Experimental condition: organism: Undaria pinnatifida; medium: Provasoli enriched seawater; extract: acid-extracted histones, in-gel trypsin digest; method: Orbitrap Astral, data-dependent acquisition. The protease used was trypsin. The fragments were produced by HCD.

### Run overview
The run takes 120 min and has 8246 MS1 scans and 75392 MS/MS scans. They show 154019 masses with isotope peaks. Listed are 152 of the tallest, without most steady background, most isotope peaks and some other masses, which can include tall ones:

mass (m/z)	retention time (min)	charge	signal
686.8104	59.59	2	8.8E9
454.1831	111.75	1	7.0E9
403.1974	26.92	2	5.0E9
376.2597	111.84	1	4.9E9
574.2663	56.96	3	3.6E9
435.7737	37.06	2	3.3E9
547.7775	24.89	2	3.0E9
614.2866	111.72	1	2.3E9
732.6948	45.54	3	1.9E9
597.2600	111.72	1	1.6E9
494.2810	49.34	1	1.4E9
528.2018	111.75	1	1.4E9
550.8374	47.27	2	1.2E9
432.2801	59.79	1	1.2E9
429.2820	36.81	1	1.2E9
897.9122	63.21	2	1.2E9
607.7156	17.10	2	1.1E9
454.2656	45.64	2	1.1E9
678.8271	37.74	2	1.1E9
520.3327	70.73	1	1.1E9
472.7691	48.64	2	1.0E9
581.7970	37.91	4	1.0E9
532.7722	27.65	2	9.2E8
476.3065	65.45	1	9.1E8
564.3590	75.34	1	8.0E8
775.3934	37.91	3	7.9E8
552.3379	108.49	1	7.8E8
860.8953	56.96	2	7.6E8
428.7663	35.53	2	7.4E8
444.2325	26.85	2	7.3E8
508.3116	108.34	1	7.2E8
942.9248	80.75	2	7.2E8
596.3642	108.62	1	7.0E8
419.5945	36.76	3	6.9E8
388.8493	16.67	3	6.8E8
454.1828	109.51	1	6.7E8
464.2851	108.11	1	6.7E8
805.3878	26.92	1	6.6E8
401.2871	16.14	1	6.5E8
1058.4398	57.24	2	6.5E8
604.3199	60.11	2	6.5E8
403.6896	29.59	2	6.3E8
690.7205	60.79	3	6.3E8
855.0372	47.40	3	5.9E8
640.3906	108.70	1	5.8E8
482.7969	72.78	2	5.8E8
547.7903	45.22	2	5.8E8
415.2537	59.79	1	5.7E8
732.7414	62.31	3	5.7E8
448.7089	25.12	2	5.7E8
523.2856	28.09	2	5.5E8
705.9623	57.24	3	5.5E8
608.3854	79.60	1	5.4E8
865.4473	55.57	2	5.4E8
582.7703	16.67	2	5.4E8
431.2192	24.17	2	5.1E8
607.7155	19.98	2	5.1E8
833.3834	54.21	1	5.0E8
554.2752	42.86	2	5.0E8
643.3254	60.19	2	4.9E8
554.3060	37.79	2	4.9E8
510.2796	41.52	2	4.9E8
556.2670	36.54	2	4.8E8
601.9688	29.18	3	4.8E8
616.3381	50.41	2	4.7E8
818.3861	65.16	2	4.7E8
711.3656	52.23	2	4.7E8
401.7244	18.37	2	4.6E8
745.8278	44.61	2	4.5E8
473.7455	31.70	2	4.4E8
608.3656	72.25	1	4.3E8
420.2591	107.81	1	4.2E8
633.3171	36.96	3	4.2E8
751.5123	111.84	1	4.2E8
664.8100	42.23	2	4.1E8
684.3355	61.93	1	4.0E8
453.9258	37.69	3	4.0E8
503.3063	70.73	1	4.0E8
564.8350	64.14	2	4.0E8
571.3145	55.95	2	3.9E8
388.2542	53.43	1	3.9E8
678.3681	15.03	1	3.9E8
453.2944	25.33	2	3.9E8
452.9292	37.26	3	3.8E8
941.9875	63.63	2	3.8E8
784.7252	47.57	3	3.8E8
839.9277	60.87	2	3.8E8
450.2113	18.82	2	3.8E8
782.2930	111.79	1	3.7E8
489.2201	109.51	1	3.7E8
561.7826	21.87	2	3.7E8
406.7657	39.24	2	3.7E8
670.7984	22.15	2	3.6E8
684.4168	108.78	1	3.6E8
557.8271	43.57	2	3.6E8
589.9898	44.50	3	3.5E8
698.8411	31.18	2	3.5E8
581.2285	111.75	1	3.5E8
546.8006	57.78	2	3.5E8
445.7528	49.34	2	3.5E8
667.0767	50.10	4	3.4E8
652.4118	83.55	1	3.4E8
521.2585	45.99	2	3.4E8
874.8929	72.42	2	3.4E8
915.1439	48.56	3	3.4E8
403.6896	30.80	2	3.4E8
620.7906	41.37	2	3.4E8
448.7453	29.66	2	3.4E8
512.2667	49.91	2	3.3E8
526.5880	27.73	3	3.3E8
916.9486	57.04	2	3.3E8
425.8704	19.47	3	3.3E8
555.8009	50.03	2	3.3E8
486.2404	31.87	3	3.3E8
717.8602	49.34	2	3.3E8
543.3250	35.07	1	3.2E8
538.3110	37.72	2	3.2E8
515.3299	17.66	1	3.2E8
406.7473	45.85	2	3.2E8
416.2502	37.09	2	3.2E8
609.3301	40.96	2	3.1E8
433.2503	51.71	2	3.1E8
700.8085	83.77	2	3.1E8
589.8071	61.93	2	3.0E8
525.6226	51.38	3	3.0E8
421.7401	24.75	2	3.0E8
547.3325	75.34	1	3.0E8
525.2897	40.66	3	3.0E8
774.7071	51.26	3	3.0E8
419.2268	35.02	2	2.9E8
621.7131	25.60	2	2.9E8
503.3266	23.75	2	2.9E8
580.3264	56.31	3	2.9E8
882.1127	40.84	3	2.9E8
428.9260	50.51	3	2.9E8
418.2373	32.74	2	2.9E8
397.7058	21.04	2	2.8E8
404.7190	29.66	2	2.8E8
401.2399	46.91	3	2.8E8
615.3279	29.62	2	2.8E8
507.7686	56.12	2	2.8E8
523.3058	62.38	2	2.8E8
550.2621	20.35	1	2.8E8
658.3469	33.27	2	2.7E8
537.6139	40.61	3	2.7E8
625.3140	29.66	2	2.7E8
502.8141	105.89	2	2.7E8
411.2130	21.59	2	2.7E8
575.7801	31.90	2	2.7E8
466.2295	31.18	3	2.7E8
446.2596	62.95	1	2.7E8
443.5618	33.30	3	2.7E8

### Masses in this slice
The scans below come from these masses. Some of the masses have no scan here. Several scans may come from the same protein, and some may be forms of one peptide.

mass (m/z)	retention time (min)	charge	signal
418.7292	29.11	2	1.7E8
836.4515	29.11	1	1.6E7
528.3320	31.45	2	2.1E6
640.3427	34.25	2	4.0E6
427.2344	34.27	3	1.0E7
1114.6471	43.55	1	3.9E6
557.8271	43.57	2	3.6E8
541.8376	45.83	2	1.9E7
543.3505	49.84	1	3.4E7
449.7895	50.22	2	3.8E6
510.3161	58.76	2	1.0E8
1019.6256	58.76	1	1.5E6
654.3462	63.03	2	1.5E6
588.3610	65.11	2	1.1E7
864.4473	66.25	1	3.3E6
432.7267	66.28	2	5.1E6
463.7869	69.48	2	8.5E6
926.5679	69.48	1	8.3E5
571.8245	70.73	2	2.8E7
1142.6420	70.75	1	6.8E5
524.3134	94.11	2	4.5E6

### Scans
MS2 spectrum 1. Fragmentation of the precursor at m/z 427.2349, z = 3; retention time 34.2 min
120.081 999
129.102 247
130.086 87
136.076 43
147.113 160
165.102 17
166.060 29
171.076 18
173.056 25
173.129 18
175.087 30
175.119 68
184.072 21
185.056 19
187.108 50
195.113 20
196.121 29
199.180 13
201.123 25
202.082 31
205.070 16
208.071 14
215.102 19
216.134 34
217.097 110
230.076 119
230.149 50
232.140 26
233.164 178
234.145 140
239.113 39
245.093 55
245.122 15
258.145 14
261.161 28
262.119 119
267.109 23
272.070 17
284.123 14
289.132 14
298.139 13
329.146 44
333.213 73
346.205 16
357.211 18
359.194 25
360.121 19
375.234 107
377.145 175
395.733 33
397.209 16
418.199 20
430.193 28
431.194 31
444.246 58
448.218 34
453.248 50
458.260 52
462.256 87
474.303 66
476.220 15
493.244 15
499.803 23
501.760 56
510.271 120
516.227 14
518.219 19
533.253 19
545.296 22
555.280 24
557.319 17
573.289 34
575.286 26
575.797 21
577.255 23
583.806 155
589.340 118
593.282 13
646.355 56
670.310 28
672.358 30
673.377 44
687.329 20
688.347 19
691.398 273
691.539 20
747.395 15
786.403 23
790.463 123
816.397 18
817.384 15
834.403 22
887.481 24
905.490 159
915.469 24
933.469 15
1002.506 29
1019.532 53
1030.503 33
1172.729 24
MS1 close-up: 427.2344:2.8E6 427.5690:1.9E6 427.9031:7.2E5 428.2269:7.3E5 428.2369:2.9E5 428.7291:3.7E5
Candidates: {"IFNDVTKEVSK": 0.99}
From: ATP synthase CF0 subunit B (atpF, A0A6B7IIW8, Scytosiphon promiscuus)
Explained peaks: 120.081 imm F | 129.102 y1-H2O | 130.086 y1-NH3 | 147.113 y1 | 173.129 int. VT-CO | 187.108 int. VS | 201.123 int. VT | 202.082 int. ND-CO | 215.102 int. DV | 216.134 y2-H2O | 230.076 int. ND | 230.149 int. TK | 233.164 a2 | 234.145 y2 | 258.145 int. KE | 261.161 b2 | 262.119 int. FN | 329.146 int. NDV | 333.213 y3 | 346.205 y6²⁺ | 357.211 int. KEV | 359.194 int. TKE | 377.145 int. FND | 395.733 y7²⁺ | 430.193 int. NDVT | 444.246 y4-H2O | 453.248 y8²⁺ | 458.260 int. VTKE | 462.256 y4 | 501.760 y9-NH3²⁺ | 510.271 y9²⁺ | 575.286 y10-NH3²⁺ | 583.806 y10²⁺ | 673.377 y6-H2O | 691.398 y6 | 790.463 y7 | 887.481 y8-H2O | 905.490 y8 | 1002.506 y9-NH3 | 1019.532 y9

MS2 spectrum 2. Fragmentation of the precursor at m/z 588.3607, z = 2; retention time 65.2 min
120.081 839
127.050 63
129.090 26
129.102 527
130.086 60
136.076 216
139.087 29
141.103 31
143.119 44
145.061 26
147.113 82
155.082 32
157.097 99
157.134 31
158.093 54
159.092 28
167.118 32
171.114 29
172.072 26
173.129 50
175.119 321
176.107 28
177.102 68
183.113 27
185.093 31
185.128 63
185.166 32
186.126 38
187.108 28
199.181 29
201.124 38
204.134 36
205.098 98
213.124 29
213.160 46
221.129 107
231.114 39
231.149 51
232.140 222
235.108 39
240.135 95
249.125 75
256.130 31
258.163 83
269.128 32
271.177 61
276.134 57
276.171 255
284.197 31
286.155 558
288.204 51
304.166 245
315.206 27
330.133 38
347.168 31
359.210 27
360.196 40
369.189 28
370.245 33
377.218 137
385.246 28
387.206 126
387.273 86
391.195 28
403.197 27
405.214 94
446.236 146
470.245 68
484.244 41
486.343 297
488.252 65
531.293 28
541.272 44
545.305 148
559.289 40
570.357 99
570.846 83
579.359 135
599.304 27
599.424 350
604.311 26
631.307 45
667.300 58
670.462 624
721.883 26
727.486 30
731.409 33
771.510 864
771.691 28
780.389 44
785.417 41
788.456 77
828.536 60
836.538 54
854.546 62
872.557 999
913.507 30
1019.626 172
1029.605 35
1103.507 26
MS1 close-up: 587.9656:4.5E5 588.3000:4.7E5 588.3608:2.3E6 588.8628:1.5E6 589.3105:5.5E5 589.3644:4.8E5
Candidates: {"(+27.99)-KFTTAIVVLR": 0.70, "K(+27.99)FTTAIVVLR": 0.20}
From: ATP synthase CF0 subunit B (atpF, A0A6B7IIW8, Scytosiphon promiscuus)
Explained peaks (top candidate): 120.081 imm F | 129.102 a1 | 157.097 b1 | 157.134 int. AI-CO | 158.093 y1-NH3 | 175.119 y1 | 185.128 int. AI | 185.166 int. IV-CO | 213.160 int. IV | 221.129 int. FT-CO | 231.114 int. FT-H2O | 249.125 int. FT | 271.177 y2-NH3 | 276.171 a2 | 284.197 int. AIV | 286.155 b2-H2O | 288.204 y2 | 304.166 b2 | 370.245 y3-NH3 | 377.218 a3 | 385.246 int. TAIV | 387.206 b3-H2O | 387.273 y3 | 405.214 b3 | 486.343 y4 | 488.252 b4-H2O | 559.289 b5-H2O | 579.359 parent-H2O²⁺ | 599.424 y5 | 670.462 y6 | 771.510 y7 | 854.546 y8-H2O | 872.557 y8 | 1019.626 y9

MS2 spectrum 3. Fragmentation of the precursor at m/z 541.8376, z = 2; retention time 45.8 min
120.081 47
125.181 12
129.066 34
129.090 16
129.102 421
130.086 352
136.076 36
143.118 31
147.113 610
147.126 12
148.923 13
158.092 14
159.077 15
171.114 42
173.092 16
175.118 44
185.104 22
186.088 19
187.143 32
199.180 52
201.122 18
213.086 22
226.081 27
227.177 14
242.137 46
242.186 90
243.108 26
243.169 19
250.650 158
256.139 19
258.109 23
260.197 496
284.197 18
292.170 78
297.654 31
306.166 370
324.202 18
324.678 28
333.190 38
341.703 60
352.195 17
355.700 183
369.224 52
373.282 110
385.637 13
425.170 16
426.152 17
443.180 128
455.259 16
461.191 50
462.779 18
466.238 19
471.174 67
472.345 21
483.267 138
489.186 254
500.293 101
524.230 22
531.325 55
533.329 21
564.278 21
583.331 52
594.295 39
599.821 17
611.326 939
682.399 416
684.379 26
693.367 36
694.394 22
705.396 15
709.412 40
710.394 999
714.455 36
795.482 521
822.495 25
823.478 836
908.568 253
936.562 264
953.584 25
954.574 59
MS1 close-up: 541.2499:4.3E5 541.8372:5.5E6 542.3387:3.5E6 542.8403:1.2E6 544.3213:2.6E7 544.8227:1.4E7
Candidates: {"(+27.99)-RALNQVILK": 0.75, "something unlisted": 0.25}
From: ATP synthase CF0 subunit B (atpF, A0A6B7IIW8, Scytosiphon promiscuus), if the peptide is right
Explained peaks: 129.102 y1-H2O | 130.086 y1-NH3 | 147.113 y1 | 185.104 b1 | 199.180 int. IL-CO | 227.177 int. IL | 242.137 b4²⁺ | 242.186 y2-H2O | 243.108 int. NQ | 243.169 y2-NH3 | 256.139 b2 | 260.197 y2 | 297.654 b5-NH3²⁺ | 306.166 b5²⁺ | 352.195 b3-NH3 | 355.700 b6²⁺ | 369.224 b3 | 373.282 y3 | 455.259 int. LNQV | 466.238 b4-NH3 | 472.345 y4 | 483.267 b4 | 533.329 parent-NH3²⁺ | 583.331 a5 | 594.295 b5-NH3 | 611.326 b5 | 682.399 a6 | 693.367 b6-NH3 | 710.394 b6 | 714.455 y6 | 795.482 a7 | 823.478 b7 | 908.568 a8 | 936.562 b8

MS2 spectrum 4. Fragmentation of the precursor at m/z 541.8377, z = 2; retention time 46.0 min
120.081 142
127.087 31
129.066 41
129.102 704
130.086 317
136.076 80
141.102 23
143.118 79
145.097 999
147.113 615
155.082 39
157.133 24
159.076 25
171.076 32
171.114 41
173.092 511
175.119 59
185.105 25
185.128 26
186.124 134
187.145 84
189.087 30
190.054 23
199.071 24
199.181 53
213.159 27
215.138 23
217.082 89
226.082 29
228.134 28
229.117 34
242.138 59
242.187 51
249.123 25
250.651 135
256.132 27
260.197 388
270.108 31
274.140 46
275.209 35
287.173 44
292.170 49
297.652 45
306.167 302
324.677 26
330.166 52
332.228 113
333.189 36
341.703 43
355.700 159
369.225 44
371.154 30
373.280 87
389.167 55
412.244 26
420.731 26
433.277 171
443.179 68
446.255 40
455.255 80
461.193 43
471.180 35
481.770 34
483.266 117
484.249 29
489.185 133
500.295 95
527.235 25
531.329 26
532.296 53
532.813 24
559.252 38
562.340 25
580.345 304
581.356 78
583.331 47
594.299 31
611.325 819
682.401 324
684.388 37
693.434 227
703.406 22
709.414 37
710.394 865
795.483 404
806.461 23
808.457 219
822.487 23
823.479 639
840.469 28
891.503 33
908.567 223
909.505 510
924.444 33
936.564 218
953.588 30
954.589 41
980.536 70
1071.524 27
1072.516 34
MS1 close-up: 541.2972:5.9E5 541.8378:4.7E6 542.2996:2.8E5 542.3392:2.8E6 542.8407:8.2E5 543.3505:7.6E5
Candidates: {"(+27.99)-RALNQVILK": 0.60, "something unlisted": 0.40}
From: ATP synthase CF0 subunit B (atpF, A0A6B7IIW8, Scytosiphon promiscuus), if the peptide is right
Explained peaks: 129.102 y1-H2O | 130.086 y1-NH3 | 147.113 y1 | 185.105 b1 | 242.138 b4²⁺ | 242.187 y2-H2O | 260.197 y2 | 297.652 b5-NH3²⁺ | 306.167 b5²⁺ | 355.700 b6²⁺ | 369.225 b3 | 373.280 y3 | 412.244 b7²⁺ | 483.266 b4 | 583.331 a5 | 594.299 b5-NH3 | 611.325 b5 | 682.401 a6 | 710.394 b6 | 795.483 a7 | 823.479 b7 | 908.567 a8 | 936.564 b8

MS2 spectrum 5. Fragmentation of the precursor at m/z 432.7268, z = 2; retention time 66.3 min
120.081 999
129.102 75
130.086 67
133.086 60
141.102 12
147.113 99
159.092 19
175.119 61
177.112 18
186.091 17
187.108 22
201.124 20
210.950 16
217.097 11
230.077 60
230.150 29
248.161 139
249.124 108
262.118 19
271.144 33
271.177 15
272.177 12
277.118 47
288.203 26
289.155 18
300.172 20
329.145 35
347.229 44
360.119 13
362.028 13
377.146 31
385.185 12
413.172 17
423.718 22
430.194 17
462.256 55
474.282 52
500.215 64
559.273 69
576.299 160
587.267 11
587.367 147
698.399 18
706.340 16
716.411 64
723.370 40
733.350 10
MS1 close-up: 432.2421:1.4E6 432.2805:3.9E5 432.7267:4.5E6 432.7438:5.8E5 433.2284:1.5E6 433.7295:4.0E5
Candidates: {"(+27.99)-IFNDVTK": 0.85, "something unlisted": 0.15}
From: ATP synthase CF0 subunit B (atpF, A0A6B7IIW8, Scytosiphon promiscuus)
Explained peaks: 120.081 imm F | 129.102 y1-H2O | 130.086 y1-NH3 | 147.113 y1 | 201.124 int. VT | 230.077 int. ND | 230.150 y2-H2O | 248.161 y2 | 262.118 int. FN | 271.144 b2-H2O | 289.155 b2 | 329.145 int. NDV | 347.229 y3 | 377.146 int. FND | 385.185 b3-H2O | 423.718 parent-H2O²⁺ | 430.194 int. NDVT | 462.256 y4 | 500.215 b4-H2O | 559.273 y5-NH3 | 576.299 y5 | 706.340 y6-NH3 | 723.370 y6

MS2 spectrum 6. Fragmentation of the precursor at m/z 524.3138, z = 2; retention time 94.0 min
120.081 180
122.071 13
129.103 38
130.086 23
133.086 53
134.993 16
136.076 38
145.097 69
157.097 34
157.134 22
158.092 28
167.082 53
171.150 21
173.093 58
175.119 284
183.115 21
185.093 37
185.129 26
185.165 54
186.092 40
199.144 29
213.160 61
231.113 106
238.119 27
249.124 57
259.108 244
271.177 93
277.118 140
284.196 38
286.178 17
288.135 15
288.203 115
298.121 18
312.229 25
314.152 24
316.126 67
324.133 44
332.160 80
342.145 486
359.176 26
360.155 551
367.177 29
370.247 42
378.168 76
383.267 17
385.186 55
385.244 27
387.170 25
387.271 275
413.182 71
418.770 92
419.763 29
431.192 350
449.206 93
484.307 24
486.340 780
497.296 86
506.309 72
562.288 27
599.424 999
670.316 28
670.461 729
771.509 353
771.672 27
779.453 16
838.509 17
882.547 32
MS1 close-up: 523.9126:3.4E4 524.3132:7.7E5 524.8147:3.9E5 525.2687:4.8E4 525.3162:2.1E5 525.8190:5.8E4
Candidates: {"(+27.99)-FTTAIVVLR": 0.75, "FT(+27.99)TAIVVLR": 0.15}
From: ATP synthase CF0 subunit B (atpF, A0A6B7IIW8, Scytosiphon promiscuus)
Explained peaks (top candidate): 120.081 imm F | 145.097 int. TA-CO | 157.134 int. AI-CO | 158.092 y1-NH3 | 171.150 int. VV-CO | 173.093 int. TA | 175.119 y1 | 185.129 int. AI | 185.165 int. IV-CO | 199.144 int. VV | 213.160 int. IV | 249.124 a2 | 259.108 b2-H2O | 271.177 y2-NH3 | 277.118 b2 | 284.196 int. AIV | 286.178 int. TAI | 288.203 y2 | 312.229 int. IVV | 360.155 b3-H2O | 370.247 y3-NH3 | 378.168 b3 | 383.267 int. AIVV | 385.244 int. TAIV | 387.271 y3 | 431.192 b4-H2O | 449.206 b4 | 486.340 y4 | 562.288 b5 | 599.424 y5 | 670.461 y6 | 771.509 y7

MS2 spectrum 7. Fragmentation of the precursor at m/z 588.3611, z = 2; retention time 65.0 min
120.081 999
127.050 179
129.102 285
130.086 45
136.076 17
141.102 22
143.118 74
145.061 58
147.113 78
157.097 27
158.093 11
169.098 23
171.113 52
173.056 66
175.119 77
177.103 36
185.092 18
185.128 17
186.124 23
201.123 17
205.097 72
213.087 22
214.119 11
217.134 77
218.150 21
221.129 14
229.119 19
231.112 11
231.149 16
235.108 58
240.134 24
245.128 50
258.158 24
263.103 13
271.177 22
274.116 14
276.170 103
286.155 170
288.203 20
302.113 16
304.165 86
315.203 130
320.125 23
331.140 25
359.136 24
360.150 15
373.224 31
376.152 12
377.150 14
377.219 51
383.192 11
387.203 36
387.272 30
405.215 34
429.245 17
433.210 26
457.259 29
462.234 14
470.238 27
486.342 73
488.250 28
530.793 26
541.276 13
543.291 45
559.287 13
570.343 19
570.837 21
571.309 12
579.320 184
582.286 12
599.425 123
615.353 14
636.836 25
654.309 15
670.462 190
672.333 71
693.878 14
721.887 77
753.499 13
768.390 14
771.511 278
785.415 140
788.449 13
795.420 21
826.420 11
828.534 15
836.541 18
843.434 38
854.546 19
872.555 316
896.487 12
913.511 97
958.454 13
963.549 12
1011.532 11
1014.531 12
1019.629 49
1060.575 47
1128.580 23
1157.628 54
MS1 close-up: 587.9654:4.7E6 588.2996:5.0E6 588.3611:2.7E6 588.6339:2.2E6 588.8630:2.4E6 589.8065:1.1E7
Candidates: {"(+27.99)-KFTTAIVVLR": 0.60, "K(+27.99)FTTAIVVLR": 0.25}
From: ATP synthase CF0 subunit B (atpF, A0A6B7IIW8, Scytosiphon promiscuus)
Explained peaks (top candidate): 120.081 imm F | 129.102 a1 | 157.097 b1 | 158.093 y1-NH3 | 175.119 y1 | 185.128 int. AI | 271.177 y2-NH3 | 276.170 a2 | 286.155 b2-H2O | 288.203 y2 | 304.165 b2 | 377.219 a3 | 387.203 b3-H2O | 387.272 y3 | 405.215 b3 | 486.342 y4 | 488.250 b4-H2O | 559.287 b5-H2O | 599.425 y5 | 670.462 y6 | 753.499 y7-H2O | 771.511 y7 | 854.546 y8-H2O | 872.555 y8 | 1019.629 y9

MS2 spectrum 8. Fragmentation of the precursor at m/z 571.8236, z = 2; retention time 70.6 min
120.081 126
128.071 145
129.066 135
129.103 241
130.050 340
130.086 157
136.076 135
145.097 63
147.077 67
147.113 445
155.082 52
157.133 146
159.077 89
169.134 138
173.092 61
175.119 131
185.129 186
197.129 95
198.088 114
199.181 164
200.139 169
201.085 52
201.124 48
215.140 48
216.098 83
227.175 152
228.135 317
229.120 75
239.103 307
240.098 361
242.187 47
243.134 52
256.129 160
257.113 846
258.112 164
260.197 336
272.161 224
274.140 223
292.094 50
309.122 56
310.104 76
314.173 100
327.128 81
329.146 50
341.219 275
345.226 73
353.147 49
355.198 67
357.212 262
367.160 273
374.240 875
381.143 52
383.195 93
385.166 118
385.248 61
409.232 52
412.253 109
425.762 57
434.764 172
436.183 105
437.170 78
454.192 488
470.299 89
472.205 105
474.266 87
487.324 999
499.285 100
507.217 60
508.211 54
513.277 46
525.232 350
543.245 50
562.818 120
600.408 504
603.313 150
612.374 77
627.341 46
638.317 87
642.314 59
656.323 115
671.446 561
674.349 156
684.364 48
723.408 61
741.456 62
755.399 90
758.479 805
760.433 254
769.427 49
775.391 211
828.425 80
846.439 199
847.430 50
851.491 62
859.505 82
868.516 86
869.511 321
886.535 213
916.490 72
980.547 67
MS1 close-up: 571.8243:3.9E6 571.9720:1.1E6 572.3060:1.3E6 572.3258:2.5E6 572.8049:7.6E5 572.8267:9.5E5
Candidates: {"(+27.99)-VEQSAIINLK": 0.90}
From: ATP synthase CF0 subunit B (atpF, A0A6B7IIW8, Scytosiphon promiscuus)
Explained peaks: 128.071 b1 | 129.103 y1-H2O | 130.086 y1-NH3 | 147.113 y1 | 157.133 int. AI-CO | 159.077 int. SA | 185.129 int. AI | 198.088 int. QS-H2O | 199.181 int. II-CO | 200.139 int. IN-CO | 216.098 int. QS | 227.175 int. II | 228.135 int. IN | 229.120 a2 | 239.103 b2-H2O | 242.187 y2-H2O | 257.113 b2 | 260.197 y2 | 272.161 int. SAI | 341.219 int. IIN | 357.212 y3-NH3 | 367.160 b3-H2O | 374.240 y3 | 412.253 int. AIIN | 434.764 y8-H2O²⁺ | 454.192 b4-H2O | 470.299 y4-NH3 | 472.205 b4 | 487.324 y4 | 499.285 y9-H2O²⁺ | 525.232 b5-H2O | 543.245 b5 | 562.818 parent-H2O²⁺ | 600.408 y5 | 638.317 b6-H2O | 656.323 b6 | 671.446 y6 | 741.456 y7-NH3 | 758.479 y7 | 869.511 y8-NH3 | 886.535 y8

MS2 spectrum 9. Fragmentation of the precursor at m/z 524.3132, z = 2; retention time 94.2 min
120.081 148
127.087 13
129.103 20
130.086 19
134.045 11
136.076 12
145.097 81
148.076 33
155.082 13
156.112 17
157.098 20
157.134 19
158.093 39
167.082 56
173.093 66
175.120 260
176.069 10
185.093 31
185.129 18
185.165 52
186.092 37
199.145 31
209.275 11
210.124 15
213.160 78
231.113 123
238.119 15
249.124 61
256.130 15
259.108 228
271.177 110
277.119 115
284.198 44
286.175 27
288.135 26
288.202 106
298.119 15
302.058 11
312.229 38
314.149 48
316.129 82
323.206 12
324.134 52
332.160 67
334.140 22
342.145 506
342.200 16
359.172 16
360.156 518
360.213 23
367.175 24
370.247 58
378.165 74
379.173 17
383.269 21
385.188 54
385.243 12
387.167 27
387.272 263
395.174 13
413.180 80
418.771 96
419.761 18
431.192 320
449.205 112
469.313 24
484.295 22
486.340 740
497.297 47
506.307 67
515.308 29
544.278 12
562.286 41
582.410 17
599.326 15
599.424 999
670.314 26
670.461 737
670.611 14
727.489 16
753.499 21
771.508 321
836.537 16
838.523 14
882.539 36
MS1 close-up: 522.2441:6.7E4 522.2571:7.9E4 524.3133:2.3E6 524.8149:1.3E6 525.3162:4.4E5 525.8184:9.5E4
Candidates: {"(+27.99)-FTTAIVVLR": 0.75, "FT(+27.99)TAIVVLR": 0.15}
From: ATP synthase CF0 subunit B (atpF, A0A6B7IIW8, Scytosiphon promiscuus)
Explained peaks (top candidate): 120.081 imm F | 145.097 int. TA-CO | 148.076 a1 | 155.082 int. TA-H2O | 157.134 int. AI-CO | 158.093 y1-NH3 | 173.093 int. TA | 175.120 y1 | 176.069 b1 | 185.129 int. AI | 185.165 int. IV-CO | 199.145 int. VV | 213.160 int. IV | 249.124 a2 | 259.108 b2-H2O | 271.177 y2-NH3 | 277.119 b2 | 284.198 int. AIV | 286.175 int. TAI | 288.202 y2 | 312.229 int. IVV | 360.156 b3-H2O | 370.247 y3-NH3 | 378.165 b3 | 385.243 int. TAIV | 387.272 y3 | 431.192 b4-H2O | 449.205 b4 | 469.313 y4-NH3 | 486.340 y4 | 515.308 parent-H2O²⁺ | 544.278 b5-H2O | 562.286 b5 | 599.424 y5 | 670.461 y6 | 753.499 y7-H2O | 771.508 y7

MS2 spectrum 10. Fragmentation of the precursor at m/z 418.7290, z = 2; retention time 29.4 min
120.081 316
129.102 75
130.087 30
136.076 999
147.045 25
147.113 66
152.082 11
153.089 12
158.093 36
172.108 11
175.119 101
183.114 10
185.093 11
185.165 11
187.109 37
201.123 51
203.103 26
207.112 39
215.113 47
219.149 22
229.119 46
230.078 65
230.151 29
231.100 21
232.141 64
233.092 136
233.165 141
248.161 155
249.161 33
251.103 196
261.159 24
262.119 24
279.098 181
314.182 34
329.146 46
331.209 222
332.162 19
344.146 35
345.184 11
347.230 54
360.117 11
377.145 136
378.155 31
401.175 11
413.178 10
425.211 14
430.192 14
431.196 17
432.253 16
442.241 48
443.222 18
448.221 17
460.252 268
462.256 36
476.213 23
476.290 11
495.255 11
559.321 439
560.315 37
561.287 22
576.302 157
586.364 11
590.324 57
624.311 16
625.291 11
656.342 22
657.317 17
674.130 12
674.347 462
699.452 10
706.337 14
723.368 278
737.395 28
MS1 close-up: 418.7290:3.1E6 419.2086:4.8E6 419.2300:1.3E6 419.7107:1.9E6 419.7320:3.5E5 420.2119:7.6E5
Against scan 5, the neutral mass is about 28.00 Da lighter. Shared peaks include scan 5's y1, y2, y3, y4, y5 and y6. Shifted by that mass: that scan's b2 to 261.159.
Candidates: {"IFNDVTK": 0.99}
From: ATP synthase CF0 subunit B (atpF, A0A6B7IIW8, Scytosiphon promiscuus)
Explained peaks: 120.081 imm F | 129.102 y1-H2O | 130.087 y1-NH3 | 147.113 y1 | 230.151 y2-H2O | 233.165 a2 | 248.161 y2 | 261.159 b2 | 329.146 int. NDV | 347.230 y3 | 377.145 int. FND | 430.192 int. NDVT | 462.256 y4 | 476.213 int. FNDV | 576.302 y5 | 706.337 y6-NH3 | 723.368 y6

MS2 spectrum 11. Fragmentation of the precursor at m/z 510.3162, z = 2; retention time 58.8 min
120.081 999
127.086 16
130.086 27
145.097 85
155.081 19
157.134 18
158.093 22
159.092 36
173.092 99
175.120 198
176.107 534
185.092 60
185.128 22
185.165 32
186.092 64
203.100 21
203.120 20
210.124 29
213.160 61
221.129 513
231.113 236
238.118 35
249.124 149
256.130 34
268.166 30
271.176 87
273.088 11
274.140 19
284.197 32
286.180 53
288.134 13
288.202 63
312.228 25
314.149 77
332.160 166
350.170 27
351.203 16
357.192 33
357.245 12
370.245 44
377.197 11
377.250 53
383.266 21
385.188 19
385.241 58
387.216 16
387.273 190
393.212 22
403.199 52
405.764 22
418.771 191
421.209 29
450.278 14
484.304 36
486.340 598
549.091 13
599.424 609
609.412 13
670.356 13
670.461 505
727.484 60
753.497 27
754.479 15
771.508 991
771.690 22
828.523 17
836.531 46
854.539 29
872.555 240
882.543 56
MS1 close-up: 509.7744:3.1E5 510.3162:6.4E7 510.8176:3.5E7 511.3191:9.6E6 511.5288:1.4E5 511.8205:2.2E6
Candidates: {"FTTAIVVLR": 0.99}
From: ATP synthase CF0 subunit B (atpF, A0A6B7IIW8, Scytosiphon promiscuus)
Explained peaks: 120.081 imm F | 145.097 int. TA-CO | 155.081 int. TA-H2O | 157.134 int. AI-CO | 158.093 y1-NH3 | 173.092 int. TA | 175.120 y1 | 185.128 int. AI | 185.165 int. IV-CO | 213.160 int. IV | 221.129 a2 | 231.113 b2-H2O | 249.124 b2 | 256.130 int. TTA-H2O | 271.176 y2-NH3 | 274.140 int. TTA | 284.197 int. AIV | 288.202 y2 | 312.228 int. IVV | 332.160 b3-H2O | 350.170 b3 | 370.245 y3-NH3 | 377.250 y7-H2O²⁺ | 383.266 int. AIVV | 387.273 y3 | 393.212 a4 | 403.199 b4-H2O | 421.209 b4 | 486.340 y4 | 599.424 y5 | 670.461 y6 | 753.497 y7-H2O | 754.479 y7-NH3 | 771.508 y7 | 854.539 y8-H2O | 872.555 y8

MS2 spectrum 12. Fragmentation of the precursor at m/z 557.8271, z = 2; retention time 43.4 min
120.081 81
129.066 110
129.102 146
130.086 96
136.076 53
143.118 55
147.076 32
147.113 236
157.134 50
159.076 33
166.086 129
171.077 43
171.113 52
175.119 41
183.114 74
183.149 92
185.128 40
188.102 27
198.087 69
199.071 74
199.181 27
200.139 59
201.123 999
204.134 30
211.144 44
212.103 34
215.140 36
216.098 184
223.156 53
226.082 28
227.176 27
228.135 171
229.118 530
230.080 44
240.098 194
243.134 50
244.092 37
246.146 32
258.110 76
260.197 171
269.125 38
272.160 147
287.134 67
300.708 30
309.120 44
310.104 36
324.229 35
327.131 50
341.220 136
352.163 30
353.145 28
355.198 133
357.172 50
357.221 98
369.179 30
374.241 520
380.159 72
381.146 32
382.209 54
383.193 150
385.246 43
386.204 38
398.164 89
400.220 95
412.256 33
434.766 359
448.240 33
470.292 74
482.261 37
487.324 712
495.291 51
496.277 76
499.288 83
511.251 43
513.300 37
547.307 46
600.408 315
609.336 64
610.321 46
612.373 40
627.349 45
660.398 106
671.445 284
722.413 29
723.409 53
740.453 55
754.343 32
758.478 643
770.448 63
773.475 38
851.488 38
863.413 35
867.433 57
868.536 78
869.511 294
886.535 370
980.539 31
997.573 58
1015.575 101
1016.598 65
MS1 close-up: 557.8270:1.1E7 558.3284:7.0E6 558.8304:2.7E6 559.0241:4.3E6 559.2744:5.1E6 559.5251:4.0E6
Against scan 8, the neutral mass is about 27.99 Da lighter. The peaks in common include that scan's y1, y2, y3, y4, y5, y6, y7 and y8. Moved by the same mass: scan 8's b2 to 229.118.
Candidates: {"VEQSAIINLK": 0.99}
From: ATP synthase CF0 subunit B (atpF, A0A6B7IIW8, Scytosiphon promiscuus)
Explained peaks: 129.102 y1-H2O | 130.086 y1-NH3 | 147.113 y1 | 157.134 int. AI-CO | 159.076 int. SA | 185.128 int. AI | 188.102 int. QS-CO | 198.087 int. QS-H2O | 199.181 int. II-CO | 200.139 int. IN-CO | 201.123 a2 | 216.098 int. QS | 227.176 int. II | 228.135 int. IN | 229.118 b2 | 240.098 int. EQ-H2O | 258.110 int. EQ | 260.197 y2 | 269.125 int. QSA-H2O | 272.160 int. SAI | 287.134 int. QSA | 300.708 y5²⁺ | 341.220 int. IIN | 374.241 y3 | 385.246 int. SAII | 400.220 int. QSAI | 412.256 int. AIIN | 434.766 y8-H2O²⁺ | 470.292 y4-NH3 | 487.324 y4 | 499.288 y9-H2O²⁺ | 600.408 y5 | 610.321 b6-H2O | 671.445 y6 | 723.409 b7-H2O | 758.478 y7 | 869.511 y8-NH3 | 886.535 y8 | 997.573 y9-H2O | 1015.575 y9

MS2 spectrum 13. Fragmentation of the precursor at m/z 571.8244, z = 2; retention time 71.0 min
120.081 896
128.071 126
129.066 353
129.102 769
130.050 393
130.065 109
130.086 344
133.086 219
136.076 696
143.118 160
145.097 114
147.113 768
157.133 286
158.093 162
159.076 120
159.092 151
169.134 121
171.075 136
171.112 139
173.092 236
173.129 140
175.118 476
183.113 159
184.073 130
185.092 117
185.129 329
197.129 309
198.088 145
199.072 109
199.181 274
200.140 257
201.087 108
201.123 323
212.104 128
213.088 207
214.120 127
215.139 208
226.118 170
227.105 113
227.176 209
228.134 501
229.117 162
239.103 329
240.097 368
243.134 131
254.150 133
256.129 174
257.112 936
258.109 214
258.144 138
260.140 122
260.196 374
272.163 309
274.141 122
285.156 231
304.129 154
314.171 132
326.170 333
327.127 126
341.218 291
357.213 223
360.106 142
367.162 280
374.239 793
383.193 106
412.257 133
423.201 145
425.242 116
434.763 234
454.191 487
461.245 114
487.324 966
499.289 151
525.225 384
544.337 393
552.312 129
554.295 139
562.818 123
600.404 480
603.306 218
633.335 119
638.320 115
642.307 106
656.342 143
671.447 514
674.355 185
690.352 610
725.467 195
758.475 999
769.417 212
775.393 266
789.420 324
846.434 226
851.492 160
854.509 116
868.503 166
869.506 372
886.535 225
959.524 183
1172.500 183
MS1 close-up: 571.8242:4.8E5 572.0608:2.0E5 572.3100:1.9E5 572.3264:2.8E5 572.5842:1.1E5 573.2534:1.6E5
The same precursor as scan 8 and at about the same time. Shared peaks include scan 8's y1, y2, y3, y4, y5, y6, y7 and y8.
Candidates: {"(+27.99)-VEQSAIINLK": 0.85, "something unlisted": 0.15}
From: ATP synthase CF0 subunit B (atpF, A0A6B7IIW8, Scytosiphon promiscuus)
Explained peaks: 128.071 b1 | 129.102 y1-H2O | 130.086 y1-NH3 | 147.113 y1 | 229.117 a2 | 239.103 b2-H2O | 254.150 int. SAI-H2O | 257.112 b2 | 260.196 y2 | 272.163 int. SAI | 341.218 int. IIN | 357.213 y3-NH3 | 367.162 b3-H2O | 374.239 y3 | 412.257 int. AIIN | 434.763 y8-H2O²⁺ | 454.191 b4-H2O | 487.324 y4 | 499.289 y9-H2O²⁺ | 525.225 b5-H2O | 562.818 parent-H2O²⁺ | 600.404 y5 | 638.320 b6-H2O | 671.447 y6 | 758.475 y7 | 869.506 y8-NH3 | 886.535 y8

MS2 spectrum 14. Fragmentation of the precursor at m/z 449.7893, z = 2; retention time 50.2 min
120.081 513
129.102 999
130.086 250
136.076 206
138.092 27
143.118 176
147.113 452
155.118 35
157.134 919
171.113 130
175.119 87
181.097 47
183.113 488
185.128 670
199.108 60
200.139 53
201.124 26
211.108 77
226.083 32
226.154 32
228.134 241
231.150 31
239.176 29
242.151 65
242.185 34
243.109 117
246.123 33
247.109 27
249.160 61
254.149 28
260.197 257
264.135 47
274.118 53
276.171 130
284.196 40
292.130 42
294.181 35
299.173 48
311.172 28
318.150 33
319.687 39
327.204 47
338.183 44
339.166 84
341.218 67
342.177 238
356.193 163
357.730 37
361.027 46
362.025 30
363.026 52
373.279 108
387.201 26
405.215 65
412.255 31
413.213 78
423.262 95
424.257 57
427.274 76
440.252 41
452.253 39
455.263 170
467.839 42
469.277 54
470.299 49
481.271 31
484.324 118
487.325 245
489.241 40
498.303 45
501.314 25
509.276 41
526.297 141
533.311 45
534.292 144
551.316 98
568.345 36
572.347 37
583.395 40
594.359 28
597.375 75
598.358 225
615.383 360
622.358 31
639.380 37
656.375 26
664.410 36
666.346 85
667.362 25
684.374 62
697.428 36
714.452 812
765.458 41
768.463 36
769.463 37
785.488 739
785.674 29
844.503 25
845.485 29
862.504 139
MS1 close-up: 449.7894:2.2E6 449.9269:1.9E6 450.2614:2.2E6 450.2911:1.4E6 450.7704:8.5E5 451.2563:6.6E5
Candidates: {"ALNQVILK": 0.85, "something unlisted": 0.15}
From: ATP synthase CF0 subunit B (atpF, A0A6B7IIW8, Scytosiphon promiscuus)
Explained peaks: 129.102 y1-H2O | 130.086 y1-NH3 | 147.113 y1 | 157.134 a2 | 185.128 b2 | 242.185 y2-H2O | 260.197 y2 | 299.173 b3 | 341.218 int. QVI | 342.177 int. NQV | 356.193 int. LNQ | 357.730 y6²⁺ | 373.279 y3 | 455.263 int. LNQV | 498.303 a5 | 509.276 b5-NH3 | 526.297 b5 | 622.358 b6-NH3 | 639.380 b6 | 697.428 y6-NH3 | 714.452 y6

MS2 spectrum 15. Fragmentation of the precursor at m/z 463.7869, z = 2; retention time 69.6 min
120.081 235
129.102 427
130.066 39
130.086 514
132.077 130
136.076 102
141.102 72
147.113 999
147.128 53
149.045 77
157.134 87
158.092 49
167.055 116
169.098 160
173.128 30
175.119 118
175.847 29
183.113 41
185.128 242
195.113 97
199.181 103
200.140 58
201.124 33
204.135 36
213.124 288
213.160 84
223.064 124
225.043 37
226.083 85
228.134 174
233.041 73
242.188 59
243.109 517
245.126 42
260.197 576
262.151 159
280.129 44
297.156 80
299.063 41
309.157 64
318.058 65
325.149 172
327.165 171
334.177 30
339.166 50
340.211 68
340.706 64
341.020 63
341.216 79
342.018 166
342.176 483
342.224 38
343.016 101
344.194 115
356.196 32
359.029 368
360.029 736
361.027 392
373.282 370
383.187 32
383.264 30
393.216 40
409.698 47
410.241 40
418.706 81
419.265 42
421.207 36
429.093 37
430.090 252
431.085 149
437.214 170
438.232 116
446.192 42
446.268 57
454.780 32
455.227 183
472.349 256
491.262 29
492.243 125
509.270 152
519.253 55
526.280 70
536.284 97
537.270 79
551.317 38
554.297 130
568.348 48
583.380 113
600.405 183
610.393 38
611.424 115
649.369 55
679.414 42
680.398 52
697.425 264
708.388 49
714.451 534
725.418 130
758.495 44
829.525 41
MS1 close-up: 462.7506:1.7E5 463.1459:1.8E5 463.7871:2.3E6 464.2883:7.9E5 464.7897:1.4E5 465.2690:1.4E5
Compared with scan 14, this peptide measures about 28.00 Da heavier. Recurring here: scan 14's y1, y2, y3 and y6. Moved by the same mass: scan 14's b2 to 213.124, b3 to 327.165, b5 to 554.297.
Candidates: {"(+27.99)-ALNQVILK": 0.80, "something unlisted": 0.20}
From: ATP synthase CF0 subunit B (atpF, A0A6B7IIW8, Scytosiphon promiscuus), if the peptide is right
Explained peaks: 129.102 y1-H2O | 130.086 y1-NH3 | 147.113 y1 | 185.128 a2 | 195.113 b2-H2O | 213.124 b2 | 242.188 y2-H2O | 260.197 y2 | 309.157 b3-H2O | 327.165 b3 | 341.216 int. QVI | 342.176 int. NQV | 373.282 y3 | 437.214 b4-H2O | 454.780 parent-H2O²⁺ | 455.227 b4 | 472.349 y4 | 536.284 b5-H2O | 537.270 b5-NH3 | 554.297 b5 | 583.380 y5-NH3 | 600.405 y5 | 649.369 b6-H2O | 697.425 y6-NH3 | 714.451 y6

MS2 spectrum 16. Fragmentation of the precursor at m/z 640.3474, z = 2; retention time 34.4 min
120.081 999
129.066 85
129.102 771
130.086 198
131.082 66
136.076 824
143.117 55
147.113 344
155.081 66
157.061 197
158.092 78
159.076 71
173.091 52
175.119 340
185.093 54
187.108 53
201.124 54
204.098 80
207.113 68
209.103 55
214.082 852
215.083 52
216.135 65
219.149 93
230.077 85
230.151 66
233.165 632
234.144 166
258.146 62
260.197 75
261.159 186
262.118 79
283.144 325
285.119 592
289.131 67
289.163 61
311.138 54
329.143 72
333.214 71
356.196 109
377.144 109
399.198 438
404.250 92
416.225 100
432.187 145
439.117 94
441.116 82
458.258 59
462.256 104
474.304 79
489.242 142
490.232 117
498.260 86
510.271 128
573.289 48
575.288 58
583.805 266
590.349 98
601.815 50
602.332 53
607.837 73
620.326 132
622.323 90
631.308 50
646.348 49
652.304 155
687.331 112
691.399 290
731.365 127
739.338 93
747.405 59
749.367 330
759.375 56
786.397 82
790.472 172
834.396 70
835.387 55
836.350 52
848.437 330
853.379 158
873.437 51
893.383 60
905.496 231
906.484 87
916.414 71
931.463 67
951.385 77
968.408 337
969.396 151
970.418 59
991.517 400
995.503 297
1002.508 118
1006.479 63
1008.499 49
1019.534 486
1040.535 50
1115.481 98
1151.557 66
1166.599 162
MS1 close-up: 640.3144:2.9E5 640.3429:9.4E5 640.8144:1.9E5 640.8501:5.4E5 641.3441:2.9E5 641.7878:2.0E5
The same neutral mass as scan 1, in a different charge state and at about the same time. Shared peaks include scan 1's y3, y4, y6, y7, y8, y9, y9²⁺ and y10²⁺.
Candidates: {"IFNDVTKEVSK": 0.99}
From: ATP synthase CF0 subunit B (atpF, A0A6B7IIW8, Scytosiphon promiscuus)
Explained peaks: 120.081 imm F | 129.102 y1-H2O | 130.086 y1-NH3 | 147.113 y1 | 216.135 y2-H2O | 233.165 a2 | 234.144 y2 | 261.159 b2 | 329.143 int. NDV | 333.214 y3 | 377.144 int. FND | 458.258 int. VTKE | 462.256 y4 | 490.232 b4 | 510.271 y9²⁺ | 575.288 y10-NH3²⁺ | 583.805 y10²⁺ | 590.349 y5 | 691.399 y6 | 790.472 y7 | 905.496 y8 | 1002.508 y9-NH3 | 1019.534 y9 | 1166.599 y10

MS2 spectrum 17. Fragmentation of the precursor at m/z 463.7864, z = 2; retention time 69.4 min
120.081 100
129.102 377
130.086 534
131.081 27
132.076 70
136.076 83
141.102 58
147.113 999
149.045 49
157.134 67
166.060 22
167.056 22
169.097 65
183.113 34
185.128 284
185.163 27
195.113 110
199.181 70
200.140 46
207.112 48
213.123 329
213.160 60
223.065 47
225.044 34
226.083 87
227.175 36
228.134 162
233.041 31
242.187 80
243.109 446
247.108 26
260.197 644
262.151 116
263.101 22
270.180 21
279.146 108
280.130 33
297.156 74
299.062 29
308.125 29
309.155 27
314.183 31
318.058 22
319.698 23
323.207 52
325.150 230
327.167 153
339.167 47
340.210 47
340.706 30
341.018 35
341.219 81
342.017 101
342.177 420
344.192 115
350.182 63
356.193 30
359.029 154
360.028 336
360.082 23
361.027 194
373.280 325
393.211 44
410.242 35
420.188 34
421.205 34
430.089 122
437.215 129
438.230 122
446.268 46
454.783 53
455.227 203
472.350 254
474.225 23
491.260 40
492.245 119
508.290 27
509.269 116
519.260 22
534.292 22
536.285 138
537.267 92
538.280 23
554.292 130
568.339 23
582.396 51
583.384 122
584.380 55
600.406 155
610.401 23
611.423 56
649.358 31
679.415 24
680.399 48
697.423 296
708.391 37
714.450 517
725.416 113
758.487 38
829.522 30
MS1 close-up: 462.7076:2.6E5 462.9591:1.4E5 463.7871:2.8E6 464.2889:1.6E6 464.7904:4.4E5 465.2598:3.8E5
Compared with scan 14, the neutral mass is about 27.99 Da heavier. Recurring here: scan 14's y1, y2, y3 and y6. Moved by the same mass: scan 14's b2 to 213.123, b3 to 327.167, b5 to 554.292.
Candidates: {"(+27.99)-ALNQVILK": 0.85, "something unlisted": 0.15}
From: ATP synthase CF0 subunit B (atpF, A0A6B7IIW8, Scytosiphon promiscuus)
Explained peaks: 129.102 y1-H2O | 130.086 y1-NH3 | 147.113 y1 | 185.128 a2 | 185.163 int. VI-CO | 195.113 b2-H2O | 199.181 int. IL-CO | 200.140 int. LN-CO | 213.123 b2 | 213.160 int. VI | 227.175 int. IL | 228.134 int. LN | 242.187 y2-H2O | 243.109 int. NQ | 260.197 y2 | 309.155 b3-H2O | 327.167 b3 | 341.219 int. QVI | 342.177 int. NQV | 356.193 int. LNQ | 373.280 y3 | 437.215 b4-H2O | 454.783 parent-H2O²⁺ | 455.227 b4 | 472.350 y4 | 536.285 b5-H2O | 537.267 b5-NH3 | 554.292 b5 | 583.384 y5-NH3 | 600.406 y5 | 697.423 y6-NH3 | 714.450 y6

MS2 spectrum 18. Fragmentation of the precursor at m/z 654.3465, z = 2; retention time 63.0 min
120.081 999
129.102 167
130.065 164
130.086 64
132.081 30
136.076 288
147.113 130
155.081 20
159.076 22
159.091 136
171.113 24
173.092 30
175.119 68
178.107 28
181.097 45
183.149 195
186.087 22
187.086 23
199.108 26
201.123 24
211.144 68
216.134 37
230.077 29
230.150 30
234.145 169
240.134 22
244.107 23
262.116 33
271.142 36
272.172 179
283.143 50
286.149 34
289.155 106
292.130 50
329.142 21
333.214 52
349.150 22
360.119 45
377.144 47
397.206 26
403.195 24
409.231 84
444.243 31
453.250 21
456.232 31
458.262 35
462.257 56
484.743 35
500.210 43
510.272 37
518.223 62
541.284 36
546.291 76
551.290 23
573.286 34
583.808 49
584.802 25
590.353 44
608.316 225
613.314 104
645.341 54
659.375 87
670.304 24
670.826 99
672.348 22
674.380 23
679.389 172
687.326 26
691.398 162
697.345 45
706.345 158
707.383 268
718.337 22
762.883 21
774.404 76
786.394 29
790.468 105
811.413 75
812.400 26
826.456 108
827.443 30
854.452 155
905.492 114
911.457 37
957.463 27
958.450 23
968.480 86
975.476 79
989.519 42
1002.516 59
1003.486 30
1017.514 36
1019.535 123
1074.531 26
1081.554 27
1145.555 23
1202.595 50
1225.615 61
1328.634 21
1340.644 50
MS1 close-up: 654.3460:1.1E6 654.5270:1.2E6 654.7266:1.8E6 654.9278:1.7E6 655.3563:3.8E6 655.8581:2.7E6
Relative to scan 1, this peptide measures about 28.00 Da heavier. The peaks in common include that scan's y4, y6, y7, y8, y8²⁺, y9, y9²⁺ and y10²⁺. Moved by the same mass: scan 1's b2 to 289.155.
Candidates: {"(+27.99)-IFNDVTKEVSK": 0.85, "something unlisted": 0.15}
From: ATP synthase CF0 subunit B (atpF, A0A6B7IIW8, Scytosiphon promiscuus)
Explained peaks: 120.081 imm F | 129.102 y1-H2O | 130.086 y1-NH3 | 147.113 y1 | 216.134 y2-H2O | 234.145 y2 | 271.142 b2-H2O | 289.155 b2 | 333.214 y3 | 377.144 int. FND | 403.195 b3 | 444.243 y4-H2O | 453.250 y8²⁺ | 458.262 int. VTKE | 462.257 y4 | 500.210 b4-H2O | 510.272 y9²⁺ | 518.223 b4 | 583.808 y10²⁺ | 590.353 y5 | 645.341 parent-H2O²⁺ | 674.380 y6-NH3 | 691.398 y6 | 718.337 b6 | 790.468 y7 | 905.492 y8 | 957.463 b8-H2O | 958.450 b8-NH3 | 975.476 b8 | 1002.516 y9-NH3 | 1019.535 y9

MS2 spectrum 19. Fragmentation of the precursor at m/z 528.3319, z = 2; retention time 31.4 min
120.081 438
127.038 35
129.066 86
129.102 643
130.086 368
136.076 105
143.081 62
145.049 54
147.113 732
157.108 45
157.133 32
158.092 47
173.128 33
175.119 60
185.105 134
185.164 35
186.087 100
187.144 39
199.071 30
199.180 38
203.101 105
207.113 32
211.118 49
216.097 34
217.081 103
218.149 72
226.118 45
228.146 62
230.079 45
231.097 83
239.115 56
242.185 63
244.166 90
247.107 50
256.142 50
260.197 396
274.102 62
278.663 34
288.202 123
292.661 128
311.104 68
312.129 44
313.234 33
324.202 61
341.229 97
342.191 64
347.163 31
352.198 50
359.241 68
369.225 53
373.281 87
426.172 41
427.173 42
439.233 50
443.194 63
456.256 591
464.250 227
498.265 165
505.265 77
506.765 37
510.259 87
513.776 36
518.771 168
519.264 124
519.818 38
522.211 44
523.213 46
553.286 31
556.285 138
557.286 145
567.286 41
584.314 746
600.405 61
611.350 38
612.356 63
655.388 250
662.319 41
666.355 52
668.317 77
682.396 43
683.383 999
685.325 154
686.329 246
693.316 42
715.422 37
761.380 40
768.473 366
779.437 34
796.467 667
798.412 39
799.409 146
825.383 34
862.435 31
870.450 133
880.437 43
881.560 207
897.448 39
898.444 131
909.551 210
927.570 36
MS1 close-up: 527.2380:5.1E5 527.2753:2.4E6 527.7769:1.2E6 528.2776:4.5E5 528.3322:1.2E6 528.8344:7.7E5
Compared with scan 14, this peptide measures about 157.09 Da heavier. Recurring here: scan 14's y1, y2 and y3. Moved by the same mass: that scan's b3 to 456.256 (b4 here), b5 to 683.383 (b6 here), b6 to 796.467 (b7 here).
Candidates: {"RALN(+0.98)QVILK": 0.99}
From: ATP synthase CF0 subunit B (atpF, A0A6B7IIW8, Scytosiphon promiscuus)
Explained peaks: 129.102 y1-H2O | 130.086 y1-NH3 | 147.113 y1 | 211.118 b2-NH3 | 228.146 b2 | 242.185 y2-H2O | 260.197 y2 | 292.661 b5²⁺ | 313.234 a3 | 324.202 b3-NH3 | 341.229 b3 | 373.281 y3 | 439.233 b4-NH3 | 456.256 b4 | 519.818 parent-NH3²⁺ | 567.286 b5-NH3 | 584.314 b5 | 600.405 y5 | 655.388 a6 | 666.355 b6-NH3 | 683.383 b6 | 768.473 a7 | 779.437 b7-NH3 | 796.467 b7 | 881.560 a8 | 909.551 b8

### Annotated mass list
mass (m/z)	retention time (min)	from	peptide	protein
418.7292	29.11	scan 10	IFNDVTK	atpF
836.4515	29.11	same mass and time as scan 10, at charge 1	IFNDVTK	atpF
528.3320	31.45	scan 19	RALN(+0.98)QVILK	atpF
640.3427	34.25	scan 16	IFNDVTKEVSK	atpF
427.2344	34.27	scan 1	IFNDVTKEVSK	atpF
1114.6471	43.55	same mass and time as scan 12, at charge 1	VEQSAIINLK	atpF
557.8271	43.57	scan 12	VEQSAIINLK	atpF
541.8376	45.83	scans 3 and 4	(+27.99)-RALNQVILK (uncertain)	atpF, if the peptide is right
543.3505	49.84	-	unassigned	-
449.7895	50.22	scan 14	ALNQVILK	atpF
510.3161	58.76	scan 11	FTTAIVVLR	atpF
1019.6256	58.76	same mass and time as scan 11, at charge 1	FTTAIVVLR	atpF
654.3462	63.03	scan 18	(+27.99)-IFNDVTKEVSK	atpF
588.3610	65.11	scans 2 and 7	(+27.99)-KFTTAIVVLR (site uncertain)	atpF
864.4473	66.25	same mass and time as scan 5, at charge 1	(+27.99)-IFNDVTK	atpF
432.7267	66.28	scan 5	(+27.99)-IFNDVTK	atpF
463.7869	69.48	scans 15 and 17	(+27.99)-ALNQVILK	atpF
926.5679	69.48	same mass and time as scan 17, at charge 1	(+27.99)-ALNQVILK	atpF
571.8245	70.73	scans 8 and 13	(+27.99)-VEQSAIINLK	atpF
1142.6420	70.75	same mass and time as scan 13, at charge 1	(+27.99)-VEQSAIINLK	atpF
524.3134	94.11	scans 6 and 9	(+27.99)-FTTAIVVLR (site uncertain)	atpF

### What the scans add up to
- Scans 1, 2, 5, 6, 7, 8, 9, 10, 11, 12, 13, 14, 16, 17, 18 and 19: 7 peptides of ATP synthase CF0 subunit B (atpF, A0A6B7IIW8, Scytosiphon promiscuus). These scans cover residues 117-126, 132-151 and 159-168 of its 174 residues. Scans 3, 4 and 15 may belong here too.